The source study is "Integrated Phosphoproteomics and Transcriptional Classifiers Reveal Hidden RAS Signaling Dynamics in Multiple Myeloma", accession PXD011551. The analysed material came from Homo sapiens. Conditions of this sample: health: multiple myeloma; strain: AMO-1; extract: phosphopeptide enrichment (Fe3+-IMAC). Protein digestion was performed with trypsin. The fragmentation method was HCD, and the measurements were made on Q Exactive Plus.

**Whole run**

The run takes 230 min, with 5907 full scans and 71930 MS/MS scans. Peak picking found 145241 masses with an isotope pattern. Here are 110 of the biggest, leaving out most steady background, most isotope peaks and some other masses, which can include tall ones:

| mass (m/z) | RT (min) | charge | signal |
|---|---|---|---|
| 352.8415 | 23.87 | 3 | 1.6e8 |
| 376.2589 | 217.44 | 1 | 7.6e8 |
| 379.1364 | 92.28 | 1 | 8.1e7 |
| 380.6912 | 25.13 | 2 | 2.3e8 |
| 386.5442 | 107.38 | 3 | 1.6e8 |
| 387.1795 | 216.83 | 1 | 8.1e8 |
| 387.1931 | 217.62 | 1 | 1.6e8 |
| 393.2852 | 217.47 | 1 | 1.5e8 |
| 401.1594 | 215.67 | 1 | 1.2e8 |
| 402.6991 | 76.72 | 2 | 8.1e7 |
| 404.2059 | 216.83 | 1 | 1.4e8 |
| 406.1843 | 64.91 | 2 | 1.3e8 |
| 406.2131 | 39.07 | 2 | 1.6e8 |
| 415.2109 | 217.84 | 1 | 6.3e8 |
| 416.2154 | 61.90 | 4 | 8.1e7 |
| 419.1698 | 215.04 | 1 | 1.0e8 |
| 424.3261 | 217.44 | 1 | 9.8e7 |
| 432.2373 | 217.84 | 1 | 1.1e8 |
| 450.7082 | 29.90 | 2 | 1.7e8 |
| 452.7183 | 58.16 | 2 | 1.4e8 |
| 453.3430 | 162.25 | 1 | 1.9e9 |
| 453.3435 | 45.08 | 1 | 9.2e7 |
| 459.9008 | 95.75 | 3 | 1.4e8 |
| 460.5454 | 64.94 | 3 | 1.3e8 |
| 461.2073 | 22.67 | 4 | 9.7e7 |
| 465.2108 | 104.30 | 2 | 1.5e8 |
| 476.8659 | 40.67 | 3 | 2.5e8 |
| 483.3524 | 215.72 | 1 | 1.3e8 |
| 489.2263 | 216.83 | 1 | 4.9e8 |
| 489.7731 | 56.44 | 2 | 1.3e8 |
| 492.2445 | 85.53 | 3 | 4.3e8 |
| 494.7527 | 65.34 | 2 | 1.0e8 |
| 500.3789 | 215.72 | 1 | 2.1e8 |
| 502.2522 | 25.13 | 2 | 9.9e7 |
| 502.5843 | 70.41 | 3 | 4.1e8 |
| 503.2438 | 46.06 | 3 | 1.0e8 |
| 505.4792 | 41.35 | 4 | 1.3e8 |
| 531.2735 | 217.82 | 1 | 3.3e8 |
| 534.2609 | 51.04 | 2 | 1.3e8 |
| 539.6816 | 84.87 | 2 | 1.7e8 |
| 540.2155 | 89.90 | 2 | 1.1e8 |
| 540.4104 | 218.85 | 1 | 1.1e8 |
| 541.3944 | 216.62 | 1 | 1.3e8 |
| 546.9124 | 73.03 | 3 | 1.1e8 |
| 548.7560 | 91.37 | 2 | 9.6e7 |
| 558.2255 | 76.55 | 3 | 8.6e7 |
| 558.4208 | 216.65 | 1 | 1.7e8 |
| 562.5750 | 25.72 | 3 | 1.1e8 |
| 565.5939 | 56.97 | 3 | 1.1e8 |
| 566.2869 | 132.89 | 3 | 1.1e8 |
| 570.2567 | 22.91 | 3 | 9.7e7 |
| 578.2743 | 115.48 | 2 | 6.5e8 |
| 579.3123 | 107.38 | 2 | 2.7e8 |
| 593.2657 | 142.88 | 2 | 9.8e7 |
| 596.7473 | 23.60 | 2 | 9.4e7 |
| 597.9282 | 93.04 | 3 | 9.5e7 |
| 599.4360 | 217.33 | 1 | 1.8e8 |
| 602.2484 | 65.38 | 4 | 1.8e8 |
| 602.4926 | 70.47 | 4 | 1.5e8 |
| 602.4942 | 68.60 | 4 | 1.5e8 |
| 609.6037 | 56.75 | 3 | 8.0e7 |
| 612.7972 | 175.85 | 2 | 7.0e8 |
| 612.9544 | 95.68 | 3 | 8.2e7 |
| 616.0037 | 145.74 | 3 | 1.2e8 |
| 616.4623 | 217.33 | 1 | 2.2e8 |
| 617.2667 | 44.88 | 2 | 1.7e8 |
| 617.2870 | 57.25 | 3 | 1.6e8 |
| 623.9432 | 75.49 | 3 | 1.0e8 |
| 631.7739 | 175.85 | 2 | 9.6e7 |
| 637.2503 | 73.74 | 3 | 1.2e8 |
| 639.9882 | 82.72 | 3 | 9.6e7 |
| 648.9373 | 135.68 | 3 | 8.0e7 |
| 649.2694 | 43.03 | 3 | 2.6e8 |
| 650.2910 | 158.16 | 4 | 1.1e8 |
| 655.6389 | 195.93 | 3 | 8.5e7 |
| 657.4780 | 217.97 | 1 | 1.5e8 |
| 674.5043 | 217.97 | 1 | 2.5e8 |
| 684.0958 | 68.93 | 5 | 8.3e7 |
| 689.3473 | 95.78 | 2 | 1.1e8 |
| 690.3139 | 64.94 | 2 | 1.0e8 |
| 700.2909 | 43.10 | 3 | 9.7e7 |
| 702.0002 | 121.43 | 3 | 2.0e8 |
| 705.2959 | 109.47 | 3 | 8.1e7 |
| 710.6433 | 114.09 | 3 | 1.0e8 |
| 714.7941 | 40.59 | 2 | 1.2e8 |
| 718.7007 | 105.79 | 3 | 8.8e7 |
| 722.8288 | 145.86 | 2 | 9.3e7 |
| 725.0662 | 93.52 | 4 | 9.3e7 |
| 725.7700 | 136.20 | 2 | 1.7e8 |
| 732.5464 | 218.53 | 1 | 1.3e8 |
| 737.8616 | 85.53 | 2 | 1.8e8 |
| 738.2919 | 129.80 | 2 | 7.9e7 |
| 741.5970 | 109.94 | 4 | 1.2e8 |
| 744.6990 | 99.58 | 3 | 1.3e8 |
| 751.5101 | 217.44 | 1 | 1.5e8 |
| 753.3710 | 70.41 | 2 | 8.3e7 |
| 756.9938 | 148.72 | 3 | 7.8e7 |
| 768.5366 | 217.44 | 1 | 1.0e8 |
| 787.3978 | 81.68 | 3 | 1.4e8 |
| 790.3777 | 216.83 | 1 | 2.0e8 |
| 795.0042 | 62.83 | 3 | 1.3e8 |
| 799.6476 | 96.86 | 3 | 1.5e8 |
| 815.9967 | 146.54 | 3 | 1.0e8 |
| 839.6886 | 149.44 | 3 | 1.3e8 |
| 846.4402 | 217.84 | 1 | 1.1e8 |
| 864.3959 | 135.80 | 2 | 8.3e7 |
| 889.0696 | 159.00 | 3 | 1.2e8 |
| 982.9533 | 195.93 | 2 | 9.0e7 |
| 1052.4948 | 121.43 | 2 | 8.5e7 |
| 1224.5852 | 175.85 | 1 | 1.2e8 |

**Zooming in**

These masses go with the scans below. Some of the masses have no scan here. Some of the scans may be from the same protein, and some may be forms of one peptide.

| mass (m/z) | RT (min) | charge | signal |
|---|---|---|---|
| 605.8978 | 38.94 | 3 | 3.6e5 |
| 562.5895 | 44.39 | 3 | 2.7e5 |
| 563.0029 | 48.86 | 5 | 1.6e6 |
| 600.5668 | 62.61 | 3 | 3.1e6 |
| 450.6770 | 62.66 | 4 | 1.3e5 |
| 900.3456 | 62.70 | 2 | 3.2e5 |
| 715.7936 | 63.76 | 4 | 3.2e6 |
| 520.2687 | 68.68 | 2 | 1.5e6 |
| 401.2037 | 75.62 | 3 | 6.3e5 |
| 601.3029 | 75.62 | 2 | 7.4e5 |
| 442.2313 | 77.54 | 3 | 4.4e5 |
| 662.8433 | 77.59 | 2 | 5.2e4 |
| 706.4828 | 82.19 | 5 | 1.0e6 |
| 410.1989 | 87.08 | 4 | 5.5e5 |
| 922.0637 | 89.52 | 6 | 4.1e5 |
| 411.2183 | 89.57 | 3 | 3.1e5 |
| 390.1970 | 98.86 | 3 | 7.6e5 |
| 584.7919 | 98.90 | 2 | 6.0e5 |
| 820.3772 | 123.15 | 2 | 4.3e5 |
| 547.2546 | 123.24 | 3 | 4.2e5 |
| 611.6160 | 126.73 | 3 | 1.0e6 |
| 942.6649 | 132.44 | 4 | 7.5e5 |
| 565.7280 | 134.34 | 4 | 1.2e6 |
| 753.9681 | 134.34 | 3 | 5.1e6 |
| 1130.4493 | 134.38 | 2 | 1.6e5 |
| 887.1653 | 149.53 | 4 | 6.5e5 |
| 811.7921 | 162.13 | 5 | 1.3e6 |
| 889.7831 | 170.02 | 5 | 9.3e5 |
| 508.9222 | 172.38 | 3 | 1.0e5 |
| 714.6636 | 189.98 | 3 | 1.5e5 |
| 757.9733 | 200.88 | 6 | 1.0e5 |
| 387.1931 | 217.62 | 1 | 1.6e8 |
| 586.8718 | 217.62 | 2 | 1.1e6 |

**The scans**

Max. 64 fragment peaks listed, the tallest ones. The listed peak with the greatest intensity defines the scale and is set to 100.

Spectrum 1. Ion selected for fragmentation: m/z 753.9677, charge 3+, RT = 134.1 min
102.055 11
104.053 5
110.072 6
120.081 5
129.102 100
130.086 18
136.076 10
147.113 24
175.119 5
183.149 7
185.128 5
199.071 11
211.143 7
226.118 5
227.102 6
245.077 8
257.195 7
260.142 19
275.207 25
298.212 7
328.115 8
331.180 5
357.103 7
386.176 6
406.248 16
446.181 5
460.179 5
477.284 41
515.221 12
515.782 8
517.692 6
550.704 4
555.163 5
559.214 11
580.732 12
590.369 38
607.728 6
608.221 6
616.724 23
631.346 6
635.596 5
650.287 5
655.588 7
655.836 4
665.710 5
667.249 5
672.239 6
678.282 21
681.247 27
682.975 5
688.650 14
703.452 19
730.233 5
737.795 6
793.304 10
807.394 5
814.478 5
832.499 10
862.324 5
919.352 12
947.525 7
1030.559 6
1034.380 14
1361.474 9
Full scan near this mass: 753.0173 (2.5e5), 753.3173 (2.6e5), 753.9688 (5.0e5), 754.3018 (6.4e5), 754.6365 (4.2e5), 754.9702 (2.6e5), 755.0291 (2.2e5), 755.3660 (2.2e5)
Proposed peptide: NDREYDS(ph)GDT(ph)DEIIAMKK
Reliability: 99%
Alternative assignments: nothing close
Protein: Nucleolar protein 8 (NOL8, Q76FK4)
Explained peaks:
| m/z | ion |
|---|---|
| 102.06 | Imm-E |
| 104.05 | Imm-M |
| 129.10 | y1-H2O |
| 130.09 | y1-NH3 |
| 136.08 | Imm-Y |
| 147.11 | y1 |
| 185.13 | internal IA |
| 245.08 | internal DE |
| 257.20 | y2-H2O |
| 260.14 | internal MK |
| 275.21 | y2 |
| 298.21 | internal IIA |
| 331.18 | internal AMK |
| 386.18 | b3 |
| 406.25 | y3 |
| 460.18 | b8-H3PO4²⁺ |
| 477.28 | y4 |
| 515.22 | b4 |
| 515.78 | y9-H3PO4²⁺ |
| 517.69 | b9-H3PO4²⁺ |
| 590.37 | y5 |
| 650.29 | a5 |
| 665.71 | b11-H3PO4²⁺ |
| 678.28 | b5 |
| 703.45 | y6 |
| 730.23 | b12-H3PO4²⁺ |
| 793.30 | b6 |
| 814.48 | y7-H2O |
| 832.50 | y7 |
| 862.32 | b7-H3PO4 |
| 919.35 | b8-H3PO4 |
| 947.53 | y8 |
| 1030.56 | y9-H3PO4 |
| 1034.38 | b9-H3PO4 |

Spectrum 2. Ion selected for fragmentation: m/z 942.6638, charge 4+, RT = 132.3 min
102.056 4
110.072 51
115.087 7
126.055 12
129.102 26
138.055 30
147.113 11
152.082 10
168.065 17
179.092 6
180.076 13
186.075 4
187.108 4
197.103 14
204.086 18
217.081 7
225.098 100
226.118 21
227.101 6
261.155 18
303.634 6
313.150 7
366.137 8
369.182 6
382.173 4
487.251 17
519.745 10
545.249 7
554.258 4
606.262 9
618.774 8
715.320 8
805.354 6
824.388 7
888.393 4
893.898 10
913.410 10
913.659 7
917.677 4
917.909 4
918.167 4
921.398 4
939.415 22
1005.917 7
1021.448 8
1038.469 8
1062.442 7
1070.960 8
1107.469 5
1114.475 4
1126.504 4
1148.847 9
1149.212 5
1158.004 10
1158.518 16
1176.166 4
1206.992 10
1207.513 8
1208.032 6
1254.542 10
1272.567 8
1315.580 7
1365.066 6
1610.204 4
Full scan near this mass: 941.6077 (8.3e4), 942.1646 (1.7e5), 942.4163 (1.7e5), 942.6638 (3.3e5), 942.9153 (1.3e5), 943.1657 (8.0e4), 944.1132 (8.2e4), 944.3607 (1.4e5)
Proposed peptide: HSPQSSLSDVSEVSSVEHTQESSVQGSC(cam)RS(ph)PENK picked at isotope +2
Reliability: 60%
Alternative assignments: HSPQSSLSDVSEVSSVEHTQESSVQGS(ph)C(cam)RSPENK picked at isotope +2 15%; HSPQSSLSDVSEVSSVEHTQESS(ph)VQGSC(cam)RSPENK picked at isotope +2 5%
These differ only in where the modification sits.
Protein: Nuclear factor interleukin-3-regulated protein (NFIL3, Q16649), if the peptide is right
Explained peaks (first sequence):
| m/z | ion |
|---|---|
| 102.06 | Imm-E |
| 110.07 | Imm-H |
| 129.10 | y1-H2O |
| 147.11 | y1 |
| 187.11 | internal VS |
| 197.10 | a2 |
| 217.08 | internal SE |
| 225.10 | b2 |
| 226.12 | internal PQ |
| 227.10 | internal PE |
| 261.16 | y2 |
| 303.63 | b6-H2O²⁺ |
| 313.15 | internal SPQ |
| 369.18 | b7²⁺ |
| 487.25 | y4 |
| 519.75 | b10²⁺ |
| 554.26 | b11-H2O²⁺ |
| 606.26 | b6-H2O |
| 618.77 | b12-H2O²⁺ |
| 824.39 | b8 |
| 888.39 | y16-H3PO4²⁺ |
| 921.40 | b9-H2O |
| 939.42 | b9 |
| 1005.92 | y17²⁺ |
| 1021.45 | b10-NH3 |
| 1315.58 | y24-H3PO4²⁺ |

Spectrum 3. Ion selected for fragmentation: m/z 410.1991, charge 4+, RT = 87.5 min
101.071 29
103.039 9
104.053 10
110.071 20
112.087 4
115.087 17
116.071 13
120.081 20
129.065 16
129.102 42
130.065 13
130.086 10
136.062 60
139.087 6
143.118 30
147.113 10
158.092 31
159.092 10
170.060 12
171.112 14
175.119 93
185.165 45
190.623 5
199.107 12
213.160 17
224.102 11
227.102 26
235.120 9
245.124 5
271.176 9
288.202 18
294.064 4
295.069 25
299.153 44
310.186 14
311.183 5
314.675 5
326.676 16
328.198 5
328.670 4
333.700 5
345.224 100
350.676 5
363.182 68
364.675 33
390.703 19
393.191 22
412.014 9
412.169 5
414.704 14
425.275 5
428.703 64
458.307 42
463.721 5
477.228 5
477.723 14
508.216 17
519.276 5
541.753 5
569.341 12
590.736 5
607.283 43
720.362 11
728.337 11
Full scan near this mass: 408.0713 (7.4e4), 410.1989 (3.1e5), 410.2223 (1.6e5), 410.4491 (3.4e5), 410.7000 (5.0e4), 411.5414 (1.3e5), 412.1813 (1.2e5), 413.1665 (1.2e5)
Proposed peptide: GAPHRHS(ph)MPELGLR
Reliability: 99%
Alternative assignments: nothing close
Protein: Prickle planar cell polarity protein 3 (PRICKLE3, O43900)
Explained peaks:
| m/z | ion |
|---|---|
| 101.07 | a2 |
| 104.05 | Imm-M |
| 110.07 | Imm-H |
| 112.09 | Imm-R-NH3 |
| 129.07 | b2 |
| 143.12 | internal LG-CO |
| 158.09 | y1-NH3 |
| 171.11 | internal LG |
| 175.12 | y1 |
| 199.11 | internal PE-CO |
| 227.10 | internal PE |
| 235.12 | internal PH |
| 271.18 | y2-NH3 |
| 288.20 | y2 |
| 328.20 | y3-NH3 |
| 328.67 | b6²⁺ |
| 333.70 | y6-H2O²⁺ |
| 345.22 | y3 |
| 412.17 | b7²⁺ |
| 428.70 | b8-H3PO4²⁺ |
| 458.31 | y4 |
| 477.23 | b9-H3PO4²⁺ |
| 519.28 | b5 |
| 541.75 | b10-H3PO4²⁺ |
| 569.34 | y5-H2O |
| 590.74 | b10²⁺ |

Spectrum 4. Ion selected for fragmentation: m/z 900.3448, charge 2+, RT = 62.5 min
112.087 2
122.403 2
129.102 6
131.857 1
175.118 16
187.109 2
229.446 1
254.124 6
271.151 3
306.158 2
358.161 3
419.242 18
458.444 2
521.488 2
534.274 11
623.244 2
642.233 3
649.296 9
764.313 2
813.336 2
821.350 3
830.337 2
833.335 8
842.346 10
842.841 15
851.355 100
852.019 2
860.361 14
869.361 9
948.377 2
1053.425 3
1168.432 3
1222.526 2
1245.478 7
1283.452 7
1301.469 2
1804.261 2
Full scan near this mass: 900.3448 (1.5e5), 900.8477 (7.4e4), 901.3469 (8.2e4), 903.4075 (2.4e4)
Proposed peptide: NRVSC(cam)HDS(ph)DDDIMR
Reliability: 95%
Alternative assignments: nothing close
Protein: Nucleolar protein 8 (NOL8, Q76FK4)
Explained peaks:
| m/z | ion |
|---|---|
| 112.09 | Imm-R-NH3 |
| 175.12 | y1 |
| 187.11 | internal VS |
| 254.12 | b2-NH3 |
| 271.15 | b2 |
| 306.16 | y2 |
| 419.24 | y3 |
| 534.27 | y4 |
| 642.23 | b11-H3PO4²⁺ |
| 649.30 | y5 |
| 833.34 | y7-H3PO4 |
| 851.36 | p-H3PO4²⁺ |
| 869.36 | b7 |
| 948.38 | y8-H3PO4 |
| 1053.43 | b9-H3PO4 |
| 1168.43 | b10-H3PO4 |

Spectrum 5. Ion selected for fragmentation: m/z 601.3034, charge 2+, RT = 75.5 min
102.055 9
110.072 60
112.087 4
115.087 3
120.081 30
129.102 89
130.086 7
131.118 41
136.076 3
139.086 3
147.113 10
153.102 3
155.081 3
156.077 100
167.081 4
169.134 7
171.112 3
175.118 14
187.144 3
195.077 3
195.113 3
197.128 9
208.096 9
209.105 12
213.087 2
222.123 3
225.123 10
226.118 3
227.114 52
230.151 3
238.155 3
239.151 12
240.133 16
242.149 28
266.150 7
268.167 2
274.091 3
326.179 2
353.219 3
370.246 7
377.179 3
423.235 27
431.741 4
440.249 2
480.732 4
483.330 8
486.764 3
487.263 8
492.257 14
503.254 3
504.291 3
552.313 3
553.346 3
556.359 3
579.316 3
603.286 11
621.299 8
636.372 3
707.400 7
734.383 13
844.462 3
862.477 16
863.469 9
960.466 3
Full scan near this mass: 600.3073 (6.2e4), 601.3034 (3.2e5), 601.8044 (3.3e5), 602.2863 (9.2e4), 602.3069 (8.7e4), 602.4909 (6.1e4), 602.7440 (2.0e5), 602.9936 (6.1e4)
Proposed peptide: LQKLES(ph)PVAH
Reliability: 99%
Alternative assignments: nothing close
Protein: E3 ubiquitin-protein ligase synoviolin (SYVN1, Q86TM6)
Explained peaks:
| m/z | ion |
|---|---|
| 102.06 | Imm-E |
| 110.07 | Imm-H |
| 156.08 | y1 |
| 169.13 | internal PV-CO |
| 171.11 | internal VA |
| 197.13 | internal PV |
| 209.11 | y2-H2O |
| 225.12 | b2-NH3 |
| 227.11 | y2 |
| 242.15 | b2 |
| 268.17 | internal PVA |
| 326.18 | y3 |
| 353.22 | b3-NH3 |
| 370.25 | b3 |
| 423.24 | y4 |
| 431.74 | y8-H3PO4²⁺ |
| 480.73 | y8²⁺ |
| 483.33 | b4 |
| 492.26 | y5-H3PO4 |
| 552.31 | p-H3PO4²⁺ |
| 621.30 | y6-H3PO4 |
| 734.38 | y7-H3PO4 |
| 862.48 | y8-H3PO4 |

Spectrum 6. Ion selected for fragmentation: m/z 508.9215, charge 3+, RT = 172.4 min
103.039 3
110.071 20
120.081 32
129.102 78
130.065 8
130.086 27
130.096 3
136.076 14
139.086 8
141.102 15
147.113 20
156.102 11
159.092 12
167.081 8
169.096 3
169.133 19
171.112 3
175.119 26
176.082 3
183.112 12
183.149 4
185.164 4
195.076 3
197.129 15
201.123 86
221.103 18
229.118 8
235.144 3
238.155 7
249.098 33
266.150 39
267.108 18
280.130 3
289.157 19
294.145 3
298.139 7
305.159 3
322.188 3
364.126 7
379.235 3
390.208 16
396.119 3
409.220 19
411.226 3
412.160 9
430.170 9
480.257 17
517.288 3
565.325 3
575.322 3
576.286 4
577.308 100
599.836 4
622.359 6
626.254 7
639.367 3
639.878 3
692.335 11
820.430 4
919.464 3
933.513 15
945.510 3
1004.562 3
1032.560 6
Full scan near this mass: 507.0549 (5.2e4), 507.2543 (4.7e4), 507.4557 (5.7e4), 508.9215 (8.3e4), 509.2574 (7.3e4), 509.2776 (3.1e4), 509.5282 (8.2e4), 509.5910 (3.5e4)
Proposed peptide: DIS(ph)PVLKDPASFR
Reliability: 99%
Alternative assignments: nothing close
Protein: Adenine phosphoribosyltransferase (APRT, P07741)
Explained peaks:
| m/z | ion |
|---|---|
| 120.08 | Imm-F |
| 141.10 | internal PA-CO |
| 169.10 | internal PA |
| 169.13 | internal PV-CO |
| 175.12 | y1 |
| 197.13 | internal PV |
| 201.12 | a2 |
| 229.12 | b2 |
| 289.16 | y5²⁺ |
| 298.14 | b3-H3PO4 |
| 305.16 | y2-NH3 |
| 322.19 | y2 |
| 364.13 | internal S(ph)PV |
| 396.12 | b3 |
| 409.22 | y3 |
| 480.26 | y4 |
| 565.33 | y10²⁺ |
| 577.31 | y5 |
| 599.84 | y11-H3PO4²⁺ |
| 692.34 | y6 |
| 820.43 | y7 |
| 933.51 | y8 |

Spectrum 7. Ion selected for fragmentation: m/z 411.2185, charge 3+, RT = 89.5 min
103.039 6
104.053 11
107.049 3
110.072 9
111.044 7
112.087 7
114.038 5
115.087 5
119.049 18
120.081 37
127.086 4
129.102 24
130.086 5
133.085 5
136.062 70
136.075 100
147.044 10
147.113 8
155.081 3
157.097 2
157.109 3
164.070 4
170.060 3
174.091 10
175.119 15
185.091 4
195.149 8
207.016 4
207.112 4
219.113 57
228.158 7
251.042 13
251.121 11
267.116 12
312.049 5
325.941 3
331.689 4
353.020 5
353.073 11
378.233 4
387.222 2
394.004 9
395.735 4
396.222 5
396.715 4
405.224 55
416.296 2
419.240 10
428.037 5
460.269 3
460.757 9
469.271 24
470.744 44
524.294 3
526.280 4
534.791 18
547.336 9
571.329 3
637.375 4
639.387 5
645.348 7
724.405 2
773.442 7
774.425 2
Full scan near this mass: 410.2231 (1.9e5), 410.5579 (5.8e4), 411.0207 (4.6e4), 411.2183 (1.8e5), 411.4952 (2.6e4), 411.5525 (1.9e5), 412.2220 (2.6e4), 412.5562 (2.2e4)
Proposed peptide: YMFSRPFRK
Reliability: 95%
Alternative assignments: nothing close
Protein: Large ribosomal subunit protein eL21 (RPL21, P46778)
Explained peaks:
| m/z | ion |
|---|---|
| 104.05 | Imm-M |
| 112.09 | Imm-R-NH3 |
| 120.08 | Imm-F |
| 129.10 | y1-H2O |
| 130.09 | y1-NH3 |
| 136.08 | Imm-Y |
| 147.11 | y1 |
| 267.12 | a2 |
| 387.22 | y6-NH3²⁺ |
| 395.74 | y6²⁺ |
| 460.27 | y7-H2O²⁺ |
| 460.76 | y7-NH3²⁺ |
| 469.27 | y7²⁺ |
| 526.28 | y8-NH3²⁺ |
| 534.79 | y8²⁺ |
| 547.34 | y4 |
| 773.44 | y6-NH3 |

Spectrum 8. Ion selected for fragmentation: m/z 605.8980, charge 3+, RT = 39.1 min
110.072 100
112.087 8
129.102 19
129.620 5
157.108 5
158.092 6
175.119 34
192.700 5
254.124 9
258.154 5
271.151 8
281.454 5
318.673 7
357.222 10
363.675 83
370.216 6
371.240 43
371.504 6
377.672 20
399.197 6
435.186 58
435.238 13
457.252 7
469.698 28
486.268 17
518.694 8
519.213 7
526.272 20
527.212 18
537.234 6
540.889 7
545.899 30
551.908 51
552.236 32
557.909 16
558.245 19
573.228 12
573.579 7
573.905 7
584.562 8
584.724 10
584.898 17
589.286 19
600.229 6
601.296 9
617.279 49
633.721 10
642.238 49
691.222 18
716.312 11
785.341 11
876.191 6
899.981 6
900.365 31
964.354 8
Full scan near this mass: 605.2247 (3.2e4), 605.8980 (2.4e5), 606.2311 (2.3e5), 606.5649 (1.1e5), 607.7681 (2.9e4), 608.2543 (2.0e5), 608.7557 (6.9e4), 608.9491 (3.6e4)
Compared with scan 4, the neutral mass is about 16.00 Da heavier. Recurring here: scan 4's b2 and y1. Moved by the same mass: scan 4's y3 to 435.24.
Proposed peptide: NRVSC(cam)HDS(ph)DDDIM(ox)R
Reliability: 99%
Alternative assignments: nothing close
Protein: Nucleolar protein 8 (NOL8, Q76FK4)
Explained peaks:
| m/z | ion |
|---|---|
| 110.07 | Imm-H |
| 112.09 | Imm-R-NH3 |
| 157.11 | y1-H2O |
| 158.09 | y1-NH3 |
| 175.12 | y1 |
| 254.12 | b2-NH3 |
| 258.15 | y2-CH4SO |
| 271.15 | b2 |
| 370.22 | b3 |
| 371.24 | y3-CH4SO |
| 377.67 | b6²⁺ |
| 435.19 | b7²⁺ |
| 435.24 | y3 |
| 457.25 | b4 |
| 469.70 | b8-H3PO4²⁺ |
| 486.27 | y4-CH4SO |
| 518.69 | b8²⁺ |
| 527.21 | b9-H3PO4²⁺ |
| 573.23 | p-H3PO4³⁺ |
| 584.56 | p-CH4SO³⁺ |
| 584.72 | b10-H3PO4²⁺ |
| 589.29 | a5 |
| 600.23 | p-NH3³⁺ |
| 601.30 | y5-CH4SO |
| 617.28 | b5 |
| 633.72 | b10²⁺ |
| 642.24 | b11-H3PO4²⁺ |
| 691.22 | b11²⁺ |
| 964.35 | y8-H3PO4 |

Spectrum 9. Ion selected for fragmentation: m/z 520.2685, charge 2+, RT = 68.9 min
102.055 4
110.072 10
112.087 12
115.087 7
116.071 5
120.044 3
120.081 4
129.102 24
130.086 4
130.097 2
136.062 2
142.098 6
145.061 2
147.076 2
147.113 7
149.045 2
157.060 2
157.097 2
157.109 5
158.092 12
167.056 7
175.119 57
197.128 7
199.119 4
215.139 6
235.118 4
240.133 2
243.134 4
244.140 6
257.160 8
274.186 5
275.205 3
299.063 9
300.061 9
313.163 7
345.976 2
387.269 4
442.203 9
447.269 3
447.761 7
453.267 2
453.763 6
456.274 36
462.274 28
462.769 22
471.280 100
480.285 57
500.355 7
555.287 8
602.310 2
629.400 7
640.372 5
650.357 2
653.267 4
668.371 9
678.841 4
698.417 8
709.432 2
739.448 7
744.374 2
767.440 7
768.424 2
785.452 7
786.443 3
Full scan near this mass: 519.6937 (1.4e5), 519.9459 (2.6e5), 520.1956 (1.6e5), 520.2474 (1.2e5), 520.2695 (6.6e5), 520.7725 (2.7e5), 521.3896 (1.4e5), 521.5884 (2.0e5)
Proposed peptide: RSS(ph)ELLVR
Reliability: 95%
Alternative assignments: nothing close
Protein: Kinesin light chain 4 (KLC4, Q9NSK0)
Explained peaks:
| m/z | ion |
|---|---|
| 102.06 | Imm-E |
| 112.09 | Imm-R-NH3 |
| 157.11 | y1-H2O |
| 158.09 | y1-NH3 |
| 175.12 | y1 |
| 215.14 | internal EL-CO |
| 243.13 | internal EL |
| 244.14 | b2 |
| 257.16 | y2-NH3 |
| 274.19 | y2 |
| 313.16 | b3-H3PO4 |
| 387.27 | y3 |
| 442.20 | b4-H3PO4 |
| 471.28 | p-H3PO4²⁺ |
| 500.36 | y4 |
| 555.29 | b5-H3PO4 |
| 629.40 | y5 |
| 653.27 | b5 |
| 668.37 | b6-H3PO4 |
| 698.42 | y6-H3PO4 |
| 767.44 | b7-H3PO4 |
| 785.45 | y7-H3PO4 |

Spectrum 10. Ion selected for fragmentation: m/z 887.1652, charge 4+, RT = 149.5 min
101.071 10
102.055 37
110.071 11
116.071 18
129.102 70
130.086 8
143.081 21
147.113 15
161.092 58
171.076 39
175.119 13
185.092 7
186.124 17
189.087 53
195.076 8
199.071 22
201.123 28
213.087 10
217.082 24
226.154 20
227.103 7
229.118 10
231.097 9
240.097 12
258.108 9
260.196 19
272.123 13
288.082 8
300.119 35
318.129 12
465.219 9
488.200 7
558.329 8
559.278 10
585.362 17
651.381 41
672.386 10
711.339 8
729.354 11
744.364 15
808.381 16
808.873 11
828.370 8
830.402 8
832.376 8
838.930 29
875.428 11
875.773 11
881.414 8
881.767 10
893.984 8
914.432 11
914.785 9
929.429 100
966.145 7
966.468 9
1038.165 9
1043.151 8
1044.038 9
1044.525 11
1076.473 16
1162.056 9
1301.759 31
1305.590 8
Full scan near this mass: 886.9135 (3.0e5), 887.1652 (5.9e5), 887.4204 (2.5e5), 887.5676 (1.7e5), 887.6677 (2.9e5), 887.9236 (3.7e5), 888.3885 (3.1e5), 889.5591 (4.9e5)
Proposed peptide: TSETDDGVVGKS(ph)SDGEDEQQVPKGPIHSPVELK picked at isotope +1
Reliability: 40%
Alternative assignments: TSETDDGVVGKSS(ph)DGEDEQQVPKGPIHSPVELK picked at isotope +1 30%; TSET(ph)DDGVVGKSSDGEDEQQVPKGPIHSPVELK picked at isotope +1 15%
These differ only in where the modification sits.
Protein: Nuclear factor interleukin-3-regulated protein (NFIL3, Q16649)
Explained peaks (first sequence):
| m/z | ion |
|---|---|
| 101.07 | Imm-Q |
| 102.06 | Imm-E |
| 110.07 | Imm-H |
| 129.10 | y1-H2O |
| 130.09 | y1-NH3 |
| 147.11 | y1 |
| 161.09 | a2 |
| 171.08 | b2-H2O |
| 189.09 | b2 |
| 260.20 | y2 |
| 272.12 | internal DGV |
| 288.08 | internal DDG |
| 300.12 | b3-H2O |
| 318.13 | b3 |
| 585.36 | y5 |
| 651.38 | y12²⁺ |
| 672.39 | y6 |
| 966.15 | y27³⁺ |
| 1044.04 | y19²⁺ |
| 1301.76 | y12 |

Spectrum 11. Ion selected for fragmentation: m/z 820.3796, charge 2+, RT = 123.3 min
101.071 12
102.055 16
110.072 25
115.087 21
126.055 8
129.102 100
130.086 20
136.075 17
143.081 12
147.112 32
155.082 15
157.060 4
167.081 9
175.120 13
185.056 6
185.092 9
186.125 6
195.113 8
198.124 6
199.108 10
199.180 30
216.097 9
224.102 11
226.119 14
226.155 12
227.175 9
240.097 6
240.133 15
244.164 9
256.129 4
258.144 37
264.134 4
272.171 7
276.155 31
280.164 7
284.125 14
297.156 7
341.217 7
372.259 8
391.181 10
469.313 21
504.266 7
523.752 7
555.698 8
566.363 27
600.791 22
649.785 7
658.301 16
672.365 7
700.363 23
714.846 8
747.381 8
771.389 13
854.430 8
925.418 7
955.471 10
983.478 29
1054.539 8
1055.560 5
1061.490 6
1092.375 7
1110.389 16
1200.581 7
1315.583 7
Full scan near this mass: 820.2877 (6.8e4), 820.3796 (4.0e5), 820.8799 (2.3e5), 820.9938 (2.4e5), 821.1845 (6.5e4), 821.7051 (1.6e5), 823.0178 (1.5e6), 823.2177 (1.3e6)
Proposed peptide: LLDGPS(ph)TEKDLDEK
Reliability: 65%
Alternative assignments: LLDGPST(ph)EKDLDEK 35%
These differ only in where the modification sits.
Protein: Transcription elongation factor A protein 1 (TCEA1, P23193)
Explained peaks (first sequence):
| m/z | ion |
|---|---|
| 102.06 | Imm-E |
| 129.10 | y1-H2O |
| 130.09 | y1-NH3 |
| 147.11 | y1 |
| 199.18 | a2 |
| 227.18 | b2 |
| 258.14 | y2-H2O |
| 276.16 | y2 |
| 391.18 | y3 |
| 504.27 | y4 |
| 523.75 | y9-H3PO4²⁺ |
| 600.79 | y11-H3PO4²⁺ |
| 658.30 | y12-H3PO4²⁺ |
| 714.85 | y13-H3PO4²⁺ |
| 747.38 | y6 |
| 771.39 | p-H3PO4²⁺ |
| 1200.58 | y11-H3PO4 |

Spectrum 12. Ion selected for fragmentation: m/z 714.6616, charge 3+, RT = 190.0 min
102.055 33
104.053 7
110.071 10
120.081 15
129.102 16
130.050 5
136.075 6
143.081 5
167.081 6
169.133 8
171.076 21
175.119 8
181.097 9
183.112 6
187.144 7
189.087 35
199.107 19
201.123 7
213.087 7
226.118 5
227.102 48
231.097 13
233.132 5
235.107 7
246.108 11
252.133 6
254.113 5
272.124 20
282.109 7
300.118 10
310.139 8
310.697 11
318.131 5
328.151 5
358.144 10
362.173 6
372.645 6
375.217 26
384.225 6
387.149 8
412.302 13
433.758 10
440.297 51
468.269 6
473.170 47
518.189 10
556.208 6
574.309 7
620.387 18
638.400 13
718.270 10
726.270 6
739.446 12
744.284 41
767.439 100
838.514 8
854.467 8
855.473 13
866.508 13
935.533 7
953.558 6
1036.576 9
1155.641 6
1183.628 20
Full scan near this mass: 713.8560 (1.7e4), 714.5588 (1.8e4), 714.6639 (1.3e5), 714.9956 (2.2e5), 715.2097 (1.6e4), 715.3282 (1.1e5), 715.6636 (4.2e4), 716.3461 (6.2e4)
Proposed peptide: RLAVPTEVSTEVPEMDTS(ph)T
Reliability: 55%
Alternative assignments: RLAVPTEVSTEVPEMDTST(ph) 20%; RLAVPTEVSTEVPEMDT(ph)ST 10%
These differ only in where the modification sits.
Protein: Zinc finger protein 593 (ZNF593, O00488)
Explained peaks (first sequence):
| m/z | ion |
|---|---|
| 102.06 | y1-H2O |
| 104.05 | Imm-M |
| 181.10 | internal PT-H2O |
| 189.09 | y2-H3PO4 |
| 199.11 | internal PT |
| 213.09 | internal TE-H2O |
| 227.10 | internal PE |
| 231.10 | internal TE |
| 300.12 | internal STE-H2O |
| 310.14 | internal PTE-H2O |
| 310.70 | b6-H2O²⁺ |
| 318.13 | internal STE |
| 328.15 | internal PTE |
| 358.14 | internal PEM |
| 375.22 | b7-H2O²⁺ |
| 384.23 | b7²⁺ |
| 412.30 | a4 |
| 433.76 | b8²⁺ |
| 440.30 | b4 |
| 468.27 | b9-H2O²⁺ |
| 473.17 | internal PEMD |
| 620.39 | b6-H2O |
| 638.40 | b6 |
| 739.45 | a7 |
| 767.44 | b7 |
| 838.51 | a8 |
| 866.51 | b8 |
| 935.53 | b9-H2O |
| 1036.58 | b10-H2O |
| 1155.64 | a11 |
| 1183.63 | b11 |

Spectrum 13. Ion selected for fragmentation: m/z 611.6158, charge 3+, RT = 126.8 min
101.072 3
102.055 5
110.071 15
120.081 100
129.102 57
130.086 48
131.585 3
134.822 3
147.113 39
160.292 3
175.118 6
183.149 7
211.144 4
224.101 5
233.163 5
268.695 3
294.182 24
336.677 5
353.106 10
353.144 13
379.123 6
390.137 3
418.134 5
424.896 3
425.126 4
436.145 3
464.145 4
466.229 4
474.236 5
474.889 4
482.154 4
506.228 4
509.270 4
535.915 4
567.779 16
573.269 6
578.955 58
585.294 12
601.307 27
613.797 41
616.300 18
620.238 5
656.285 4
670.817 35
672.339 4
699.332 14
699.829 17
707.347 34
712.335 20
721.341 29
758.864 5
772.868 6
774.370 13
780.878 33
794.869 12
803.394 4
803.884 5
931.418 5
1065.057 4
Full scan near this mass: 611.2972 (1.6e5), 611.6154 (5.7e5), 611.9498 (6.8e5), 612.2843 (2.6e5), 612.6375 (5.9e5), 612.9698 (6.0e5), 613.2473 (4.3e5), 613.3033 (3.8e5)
Proposed peptide: no peptide assigned

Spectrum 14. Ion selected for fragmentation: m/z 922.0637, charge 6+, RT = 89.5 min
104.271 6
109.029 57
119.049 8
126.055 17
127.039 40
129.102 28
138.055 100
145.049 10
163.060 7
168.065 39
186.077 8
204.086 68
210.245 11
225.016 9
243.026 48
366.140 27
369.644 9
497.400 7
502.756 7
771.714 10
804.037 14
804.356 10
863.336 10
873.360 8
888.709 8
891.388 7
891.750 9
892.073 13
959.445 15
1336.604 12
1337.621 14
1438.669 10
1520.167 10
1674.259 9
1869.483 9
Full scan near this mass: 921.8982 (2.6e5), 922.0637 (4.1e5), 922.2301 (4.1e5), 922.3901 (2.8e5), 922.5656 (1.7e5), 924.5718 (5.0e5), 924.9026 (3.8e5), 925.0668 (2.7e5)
Proposed peptide: none found

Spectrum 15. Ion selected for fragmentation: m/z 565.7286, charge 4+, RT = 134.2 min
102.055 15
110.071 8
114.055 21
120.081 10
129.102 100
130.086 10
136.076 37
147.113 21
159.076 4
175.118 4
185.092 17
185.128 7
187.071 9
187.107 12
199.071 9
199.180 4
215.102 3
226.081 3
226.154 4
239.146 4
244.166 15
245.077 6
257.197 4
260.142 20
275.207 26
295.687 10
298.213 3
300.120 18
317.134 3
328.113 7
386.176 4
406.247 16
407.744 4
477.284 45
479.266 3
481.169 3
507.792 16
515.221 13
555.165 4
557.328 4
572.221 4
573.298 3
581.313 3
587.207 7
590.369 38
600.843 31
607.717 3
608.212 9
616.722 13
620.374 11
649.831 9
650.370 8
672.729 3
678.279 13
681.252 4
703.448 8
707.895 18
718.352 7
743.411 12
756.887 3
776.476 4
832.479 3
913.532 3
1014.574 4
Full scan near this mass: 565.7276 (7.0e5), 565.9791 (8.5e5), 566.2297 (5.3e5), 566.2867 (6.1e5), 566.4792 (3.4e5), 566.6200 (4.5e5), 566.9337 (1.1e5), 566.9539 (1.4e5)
The same neutral mass as scan 1, at another charge and at about the same time. The peaks in common include scan 1's b4, b5, y1, y2, y3, y4, y5 and y6.
Proposed peptide: NDREYDS(ph)GDT(ph)DEIIAMKK
Reliability: 90%
Alternative assignments: NDREY(ph)DSGDT(ph)DEIIAMKK 5%
These differ only in where the modification sits.
Protein: Nucleolar protein 8 (NOL8, Q76FK4)
Explained peaks (first sequence):
| m/z | ion |
|---|---|
| 102.06 | Imm-E |
| 129.10 | y1-H2O |
| 130.09 | y1-NH3 |
| 136.08 | Imm-Y |
| 147.11 | y1 |
| 239.15 | y4²⁺ |
| 257.20 | y2-H2O |
| 275.21 | y2 |
| 295.69 | y5²⁺ |
| 298.21 | internal IIA |
| 386.18 | b3 |
| 406.25 | y3 |
| 407.74 | y7-H2O²⁺ |
| 477.28 | y4 |
| 515.22 | b4 |
| 573.30 | y10-H3PO4²⁺ |
| 590.37 | y5 |
| 678.28 | b5 |
| 703.45 | y6 |

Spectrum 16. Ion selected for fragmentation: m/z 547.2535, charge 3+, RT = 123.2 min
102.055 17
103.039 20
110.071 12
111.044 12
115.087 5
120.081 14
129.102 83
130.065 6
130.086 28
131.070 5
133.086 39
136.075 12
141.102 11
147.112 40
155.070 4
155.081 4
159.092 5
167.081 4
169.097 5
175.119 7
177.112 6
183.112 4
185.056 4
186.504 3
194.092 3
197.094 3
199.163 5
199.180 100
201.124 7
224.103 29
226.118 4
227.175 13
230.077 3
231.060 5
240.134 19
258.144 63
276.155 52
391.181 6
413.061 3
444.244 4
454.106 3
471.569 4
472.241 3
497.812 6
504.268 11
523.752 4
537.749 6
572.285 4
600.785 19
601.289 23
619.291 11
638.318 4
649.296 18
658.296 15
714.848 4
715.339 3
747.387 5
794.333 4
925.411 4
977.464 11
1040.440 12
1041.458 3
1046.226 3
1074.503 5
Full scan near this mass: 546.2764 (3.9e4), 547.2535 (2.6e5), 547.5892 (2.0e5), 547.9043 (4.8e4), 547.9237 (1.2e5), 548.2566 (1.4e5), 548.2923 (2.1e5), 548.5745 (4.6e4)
Proposed peptide: LLDGPS(ph)TEKDLDEK
Reliability: 90%
Alternative assignments: LLDGPST(ph)EKDLDEK 5%
These differ only in where the modification sits.
Protein: Transcription elongation factor A protein 1 (TCEA1, P23193)
Explained peaks (first sequence):
| m/z | ion |
|---|---|
| 102.06 | Imm-E |
| 129.10 | y1-H2O |
| 130.09 | y1-NH3 |
| 147.11 | y1 |
| 155.08 | internal GP |
| 199.18 | a2 |
| 227.18 | b2 |
| 258.14 | y2-H2O |
| 276.16 | y2 |
| 391.18 | y3 |
| 472.24 | internal KDLD |
| 504.27 | y4 |
| 523.75 | y9-H3PO4²⁺ |
| 600.79 | y11-H3PO4²⁺ |
| 601.29 | y11-H3PO4²⁺ 13C |
| 619.29 | y5 |
| 658.30 | y12-H3PO4²⁺ |
| 714.85 | y13-H3PO4²⁺ |
| 747.39 | y6 |

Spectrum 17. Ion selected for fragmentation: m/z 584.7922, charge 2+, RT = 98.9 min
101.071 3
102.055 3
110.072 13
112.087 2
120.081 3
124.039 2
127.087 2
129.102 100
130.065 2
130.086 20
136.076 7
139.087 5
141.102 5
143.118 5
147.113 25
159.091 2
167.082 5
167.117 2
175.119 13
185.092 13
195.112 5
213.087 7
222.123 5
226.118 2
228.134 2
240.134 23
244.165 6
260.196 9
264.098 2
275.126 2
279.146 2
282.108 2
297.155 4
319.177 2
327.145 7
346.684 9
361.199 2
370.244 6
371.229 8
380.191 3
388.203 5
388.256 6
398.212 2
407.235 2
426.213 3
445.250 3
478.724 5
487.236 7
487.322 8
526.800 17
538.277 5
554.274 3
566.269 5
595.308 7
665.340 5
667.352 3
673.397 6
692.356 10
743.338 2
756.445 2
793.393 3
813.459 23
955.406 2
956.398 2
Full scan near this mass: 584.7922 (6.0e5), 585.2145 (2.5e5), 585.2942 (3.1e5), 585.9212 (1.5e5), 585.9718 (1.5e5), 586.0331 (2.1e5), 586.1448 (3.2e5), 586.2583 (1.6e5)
Proposed peptide: EKGT(ph)WVQLK
Reliability: 99%
Alternative assignments: nothing close
Protein: Large ribosomal subunit protein eL21 (RPL21, P46778)
Explained peaks:
| m/z | ion |
|---|---|
| 101.07 | Imm-Q |
| 102.06 | a1 |
| 129.10 | y1-H2O |
| 130.09 | y1-NH3 |
| 147.11 | y1 |
| 159.09 | Imm-W |
| 240.13 | b2-H2O |
| 244.17 | y4²⁺ |
| 260.20 | y2 |
| 297.16 | b3-H2O |
| 370.24 | y3-H2O |
| 371.23 | y3-NH3 |
| 388.26 | y3 |
| 407.24 | y7-H3PO4²⁺ |
| 487.32 | y4 |
| 673.40 | y5 |
| 756.45 | y6-H3PO4 |
| 813.46 | y7-H3PO4 |

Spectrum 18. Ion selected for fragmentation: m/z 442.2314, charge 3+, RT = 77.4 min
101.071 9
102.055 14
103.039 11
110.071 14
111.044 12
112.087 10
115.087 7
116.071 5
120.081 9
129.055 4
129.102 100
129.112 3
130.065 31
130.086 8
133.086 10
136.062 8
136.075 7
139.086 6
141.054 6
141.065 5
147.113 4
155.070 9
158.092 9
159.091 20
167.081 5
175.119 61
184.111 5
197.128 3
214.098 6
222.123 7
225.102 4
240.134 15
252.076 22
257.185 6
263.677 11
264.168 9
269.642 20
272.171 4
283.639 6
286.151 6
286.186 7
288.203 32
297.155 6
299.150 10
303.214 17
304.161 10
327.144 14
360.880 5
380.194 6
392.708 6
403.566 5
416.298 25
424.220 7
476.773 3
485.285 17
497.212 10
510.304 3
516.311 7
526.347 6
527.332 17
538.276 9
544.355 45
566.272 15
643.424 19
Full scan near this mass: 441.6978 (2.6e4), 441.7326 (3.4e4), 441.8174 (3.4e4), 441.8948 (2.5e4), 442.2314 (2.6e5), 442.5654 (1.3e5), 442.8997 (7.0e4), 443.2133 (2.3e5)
Compared with scan 17, this peptide measures about 156.10 Da heavier. Moved by the same mass: scan 17's y1 to 303.21 (y2 here), y2 to 416.30 (y3 here), y3 to 544.36 (y4 here), y4 to 643.42 (y5 here).
Proposed peptide: EKGT(ph)WVQLKR
Reliability: 99%
Alternative assignments: nothing close
Protein: Large ribosomal subunit protein eL21 (RPL21, P46778)
Explained peaks:
| m/z | ion |
|---|---|
| 101.07 | Imm-Q |
| 102.06 | a1 |
| 112.09 | Imm-R-NH3 |
| 129.11 | Imm-R |
| 158.09 | y1-NH3 |
| 159.09 | Imm-W |
| 175.12 | y1 |
| 240.13 | b2-H2O |
| 264.17 | y4-NH3²⁺ |
| 286.19 | y2-NH3 |
| 297.16 | b3-H2O |
| 303.21 | y2 |
| 416.30 | y3 |
| 485.29 | y8-H3PO4²⁺ |
| 526.35 | y4-H2O |
| 527.33 | y4-NH3 |
| 544.36 | y4 |
| 643.42 | y5 |

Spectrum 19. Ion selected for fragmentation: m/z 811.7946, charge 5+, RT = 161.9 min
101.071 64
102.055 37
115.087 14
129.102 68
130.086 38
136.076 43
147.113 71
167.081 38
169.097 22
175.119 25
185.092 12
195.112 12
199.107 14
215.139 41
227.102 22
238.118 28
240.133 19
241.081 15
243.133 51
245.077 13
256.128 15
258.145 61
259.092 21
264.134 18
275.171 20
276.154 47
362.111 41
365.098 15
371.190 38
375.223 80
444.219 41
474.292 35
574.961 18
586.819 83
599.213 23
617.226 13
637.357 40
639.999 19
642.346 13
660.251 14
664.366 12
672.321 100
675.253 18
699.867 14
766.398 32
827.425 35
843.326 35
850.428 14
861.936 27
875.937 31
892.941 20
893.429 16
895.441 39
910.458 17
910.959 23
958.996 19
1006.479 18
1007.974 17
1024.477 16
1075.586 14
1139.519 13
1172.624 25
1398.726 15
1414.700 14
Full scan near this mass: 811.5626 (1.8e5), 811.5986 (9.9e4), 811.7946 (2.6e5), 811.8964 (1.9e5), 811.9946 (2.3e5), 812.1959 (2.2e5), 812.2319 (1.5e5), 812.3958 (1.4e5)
Proposed peptide: LEQPEEDKYSKPTAPAPSAPPS(ph)PSAPEPPKADLFEQK picked at isotope +1
Reliability: 85%
Alternative assignments: nothing close
Protein: Protein AF-17 (MLLT6, P55198)
Explained peaks:
| m/z | ion |
|---|---|
| 101.07 | Imm-Q |
| 102.06 | Imm-E |
| 129.10 | y1-H2O |
| 130.09 | y1-NH3 |
| 136.08 | Imm-Y |
| 147.11 | y1 |
| 167.08 | internal PS-H2O |
| 169.10 | internal AP |
| 185.09 | internal PS |
| 195.11 | internal PP |
| 199.11 | internal PT |
| 215.14 | a2 |
| 227.10 | internal PE |
| 238.12 | internal APS-H2O |
| 240.13 | internal APA |
| 241.08 | internal EE-H2O |
| 243.13 | b2 |
| 245.08 | internal ED |
| 256.13 | internal APS |
| 258.15 | y2-NH3 |
| 259.09 | internal EE |
| 275.17 | y2 |
| 362.11 | internal PPS(ph) |
| 371.19 | b3 |
| 586.82 | y10²⁺ |
| 664.37 | y5 |
| 672.32 | y18³⁺ |
| 699.87 | y12²⁺ |
| 827.43 | y15²⁺ |
| 850.43 | y7 |
| 861.94 | y16-H3PO4²⁺ |
| 892.94 | b16²⁺ |
| 910.46 | y17-H3PO4²⁺ |
| 910.96 | y17-H3PO4²⁺ 13C |
| 959.00 | y18-H3PO4²⁺ |
| 1007.97 | y18²⁺ |
| 1075.59 | y9 |
| 1172.62 | y10 |
| 1398.73 | y12 |

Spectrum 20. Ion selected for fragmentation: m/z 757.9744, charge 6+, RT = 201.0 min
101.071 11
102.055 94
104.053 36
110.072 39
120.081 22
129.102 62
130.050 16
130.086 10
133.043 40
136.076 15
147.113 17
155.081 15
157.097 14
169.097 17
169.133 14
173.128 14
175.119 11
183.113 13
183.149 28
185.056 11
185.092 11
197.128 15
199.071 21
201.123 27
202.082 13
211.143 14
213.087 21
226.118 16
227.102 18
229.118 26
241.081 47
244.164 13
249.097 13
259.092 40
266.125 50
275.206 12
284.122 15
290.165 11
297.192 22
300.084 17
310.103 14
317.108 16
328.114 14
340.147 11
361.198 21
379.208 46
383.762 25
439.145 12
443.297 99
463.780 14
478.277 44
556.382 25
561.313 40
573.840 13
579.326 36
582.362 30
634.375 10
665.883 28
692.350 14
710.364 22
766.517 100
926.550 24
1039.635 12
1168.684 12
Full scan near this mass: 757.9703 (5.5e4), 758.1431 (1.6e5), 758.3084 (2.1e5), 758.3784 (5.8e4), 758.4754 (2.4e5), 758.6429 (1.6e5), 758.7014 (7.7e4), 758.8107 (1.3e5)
Proposed peptide: HQIVTMS(ph)NDVS(ph)EEES(ph)EEEEEDSDEEEVELC(cam)PILPAKK
Reliability: 35%
Alternative assignments: HQIVTMS(ph)NDVS(ph)EEESEEEEEDS(ph)DEEEVELC(cam)PILPAKK 25%; HQIVTMS(ph)NDVSEEES(ph)EEEEEDS(ph)DEEEVELC(cam)PILPAKK 10%; HQIVTMSNDVS(ph)EEES(ph)EEEEEDS(ph)DEEEVELC(cam)PILPAKK 10%
These differ only in where the modification sits.
Protein: Nucleoplasmin-3 (NPM3, O75607)
Explained peaks (first sequence):
| m/z | ion |
|---|---|
| 101.07 | Imm-Q |
| 102.06 | Imm-E |
| 104.05 | Imm-M |
| 110.07 | Imm-H |
| 129.10 | y1-H2O |
| 130.09 | y1-NH3 |
| 133.04 | Imm-C(cam) |
| 147.11 | y1 |
| 169.10 | internal PA |
| 173.13 | internal VT-CO |
| 183.11 | internal VT-H2O |
| 183.15 | internal PI-CO |
| 201.12 | internal VT |
| 211.14 | internal PI |
| 229.12 | internal EV |
| 241.08 | internal EE-H2O |
| 249.10 | b2-NH3 |
| 259.09 | internal EE |
| 266.13 | b2 |
| 275.21 | y2 |
| 290.17 | b5²⁺ |
| 297.19 | internal PAK |
| 361.20 | b3-H2O |
| 379.21 | b3 |
| 383.76 | y7²⁺ |
| 443.30 | y4 |
| 463.78 | y8²⁺ |
| 478.28 | b4 |
| 556.38 | y5 |
| 561.31 | b5-H2O |
| 579.33 | b5 |
| 634.38 | y11²⁺ |
| 692.35 | b6-H2O |
| 710.36 | b6 |
| 766.52 | y7 |
| 926.55 | y8 |
| 1039.64 | y9 |
| 1168.68 | y10 |

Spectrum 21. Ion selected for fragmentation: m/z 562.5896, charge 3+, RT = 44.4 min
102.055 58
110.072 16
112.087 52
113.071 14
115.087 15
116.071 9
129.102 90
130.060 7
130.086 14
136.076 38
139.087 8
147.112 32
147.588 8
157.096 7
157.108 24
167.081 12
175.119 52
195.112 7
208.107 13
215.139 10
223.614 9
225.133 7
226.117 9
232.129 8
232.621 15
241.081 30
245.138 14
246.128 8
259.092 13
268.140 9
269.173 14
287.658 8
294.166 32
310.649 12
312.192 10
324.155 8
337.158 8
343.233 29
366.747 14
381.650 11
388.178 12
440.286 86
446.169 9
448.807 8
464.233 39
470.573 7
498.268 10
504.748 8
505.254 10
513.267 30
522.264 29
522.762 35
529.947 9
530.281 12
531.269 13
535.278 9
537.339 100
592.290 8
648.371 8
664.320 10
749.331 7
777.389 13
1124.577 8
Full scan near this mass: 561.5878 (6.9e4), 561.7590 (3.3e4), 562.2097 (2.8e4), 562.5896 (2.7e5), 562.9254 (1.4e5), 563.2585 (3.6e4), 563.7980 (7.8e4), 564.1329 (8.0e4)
Proposed peptide: RHTS(ph)AEEEEPPPVK
Reliability: 60%
Alternative assignments: RHT(ph)SAEEEEPPPVK 40%
These differ only in where the modification sits.
Protein: Histone-lysine N-methyltransferase NSD3 (NSD3, Q9BZ95)
Explained peaks (first sequence):
| m/z | ion |
|---|---|
| 102.06 | Imm-E |
| 110.07 | Imm-H |
| 112.09 | Imm-R-NH3 |
| 129.10 | y1-H2O |
| 130.09 | y1-NH3 |
| 147.11 | y1 |
| 147.59 | b2²⁺ |
| 232.62 | b4-H3PO4²⁺ |
| 268.14 | b5-H3PO4²⁺ |
| 269.17 | y5²⁺ |
| 294.17 | b2 |
| 324.16 | internal EPP |
| 343.23 | y3 |
| 381.65 | b6²⁺ |
| 440.29 | y4 |
| 446.17 | b7²⁺ |
| 464.23 | b4-H3PO4 |
| 535.28 | b5-H3PO4 |
| 537.34 | y5 |
| 648.37 | y6-H2O |
| 664.32 | b6-H3PO4 |

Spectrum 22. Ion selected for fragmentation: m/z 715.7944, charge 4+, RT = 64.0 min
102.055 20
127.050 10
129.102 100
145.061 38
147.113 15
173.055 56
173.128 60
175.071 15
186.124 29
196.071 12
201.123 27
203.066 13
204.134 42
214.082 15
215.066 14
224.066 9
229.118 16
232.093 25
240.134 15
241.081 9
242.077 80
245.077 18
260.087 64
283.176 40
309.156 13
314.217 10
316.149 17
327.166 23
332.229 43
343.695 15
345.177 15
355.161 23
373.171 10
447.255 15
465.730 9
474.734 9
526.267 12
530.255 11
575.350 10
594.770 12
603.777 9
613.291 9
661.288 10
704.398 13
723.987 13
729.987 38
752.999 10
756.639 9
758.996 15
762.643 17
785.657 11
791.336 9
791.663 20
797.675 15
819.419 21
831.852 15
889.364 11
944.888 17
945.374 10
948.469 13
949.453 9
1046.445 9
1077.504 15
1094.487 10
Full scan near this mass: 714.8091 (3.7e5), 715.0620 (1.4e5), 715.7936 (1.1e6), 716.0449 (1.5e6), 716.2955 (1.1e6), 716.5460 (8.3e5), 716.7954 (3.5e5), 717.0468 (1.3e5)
Proposed peptide: no peptide assigned

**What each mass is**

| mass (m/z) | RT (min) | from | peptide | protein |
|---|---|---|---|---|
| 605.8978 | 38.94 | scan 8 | NRVSC(cam)HDS(ph)DDDIM(ox)R | NOL8 |
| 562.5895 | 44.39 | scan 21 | RHTS(ph)AEEEEPPPVK (site uncertain) | NSD3 |
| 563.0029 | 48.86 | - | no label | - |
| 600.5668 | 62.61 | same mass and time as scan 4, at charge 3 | NRVSC(cam)HDS(ph)DDDIMR | NOL8 |
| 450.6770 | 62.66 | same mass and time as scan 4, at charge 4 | NRVSC(cam)HDS(ph)DDDIMR | NOL8 |
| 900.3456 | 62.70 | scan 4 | NRVSC(cam)HDS(ph)DDDIMR | NOL8 |
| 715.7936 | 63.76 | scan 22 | no label | - |
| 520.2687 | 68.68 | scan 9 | RSS(ph)ELLVR | KLC4 |
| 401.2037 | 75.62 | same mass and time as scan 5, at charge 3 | LQKLES(ph)PVAH | SYVN1 |
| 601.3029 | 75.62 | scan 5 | LQKLES(ph)PVAH | SYVN1 |
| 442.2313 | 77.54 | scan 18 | EKGT(ph)WVQLKR | RPL21 |
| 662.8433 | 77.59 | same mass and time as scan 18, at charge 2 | EKGT(ph)WVQLKR | RPL21 |
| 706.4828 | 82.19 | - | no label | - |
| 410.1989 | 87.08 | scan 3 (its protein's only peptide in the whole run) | GAPHRHS(ph)MPELGLR | PRICKLE3 (rests on one peptide) |
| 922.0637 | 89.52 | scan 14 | no label | - |
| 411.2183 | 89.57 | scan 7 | YMFSRPFRK | RPL21 |
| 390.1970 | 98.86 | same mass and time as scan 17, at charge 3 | EKGT(ph)WVQLK | RPL21 |
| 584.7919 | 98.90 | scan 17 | EKGT(ph)WVQLK | RPL21 |
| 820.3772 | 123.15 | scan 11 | LLDGPS(ph)TEKDLDEK (site uncertain) | TCEA1 |
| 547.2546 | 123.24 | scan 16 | LLDGPS(ph)TEKDLDEK (site uncertain) | TCEA1 |
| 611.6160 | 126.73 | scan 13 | no label | - |
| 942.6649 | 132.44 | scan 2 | HSPQSSLSDVSEVSSVEHTQESSVQGSC(cam)RS(ph)PENK picked at isotope +2 (uncertain) | NFIL3, if the peptide is right |
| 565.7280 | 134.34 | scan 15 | NDREYDS(ph)GDT(ph)DEIIAMKK (site uncertain) | NOL8 |
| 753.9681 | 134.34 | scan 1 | NDREYDS(ph)GDT(ph)DEIIAMKK | NOL8 |
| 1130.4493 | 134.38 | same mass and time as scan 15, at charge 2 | NDREYDS(ph)GDT(ph)DEIIAMKK (site uncertain) | NOL8 |
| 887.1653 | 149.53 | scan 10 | TSETDDGVVGKS(ph)SDGEDEQQVPKGPIHSPVELK picked at isotope +1 (site uncertain) | NFIL3 |
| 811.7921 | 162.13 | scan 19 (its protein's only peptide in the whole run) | LEQPEEDKYSKPTAPAPSAPPS(ph)PSAPEPPKADLFEQK picked at isotope +1 | MLLT6 (rests on one peptide) |
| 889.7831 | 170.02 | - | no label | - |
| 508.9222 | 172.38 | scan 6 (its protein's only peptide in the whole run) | DIS(ph)PVLKDPASFR | APRT (rests on one peptide) |
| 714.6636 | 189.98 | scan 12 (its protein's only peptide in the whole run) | RLAVPTEVSTEVPEMDTS(ph)T (site uncertain) | ZNF593 (rests on one peptide) |
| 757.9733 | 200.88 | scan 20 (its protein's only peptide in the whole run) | HQIVTMS(ph)NDVS(ph)EEES(ph)EEEEEDSDEEEVELC(cam)PILPAKK (site uncertain) | NPM3 (rests on one peptide) |
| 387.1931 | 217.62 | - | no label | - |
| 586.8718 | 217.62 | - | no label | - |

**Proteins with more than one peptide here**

- Scans 1, 4, 8 and 15: 2 peptides of Nucleolar protein 8 (NOL8, Q76FK4). These scans cover residues 358-389 of its 1167 residues.
- Scans 7, 17 and 18: 3 peptides of Large ribosomal subunit protein eL21 (RPL21, P46778). These scans cover residues 13-21 and 121-130 of its 160 residues.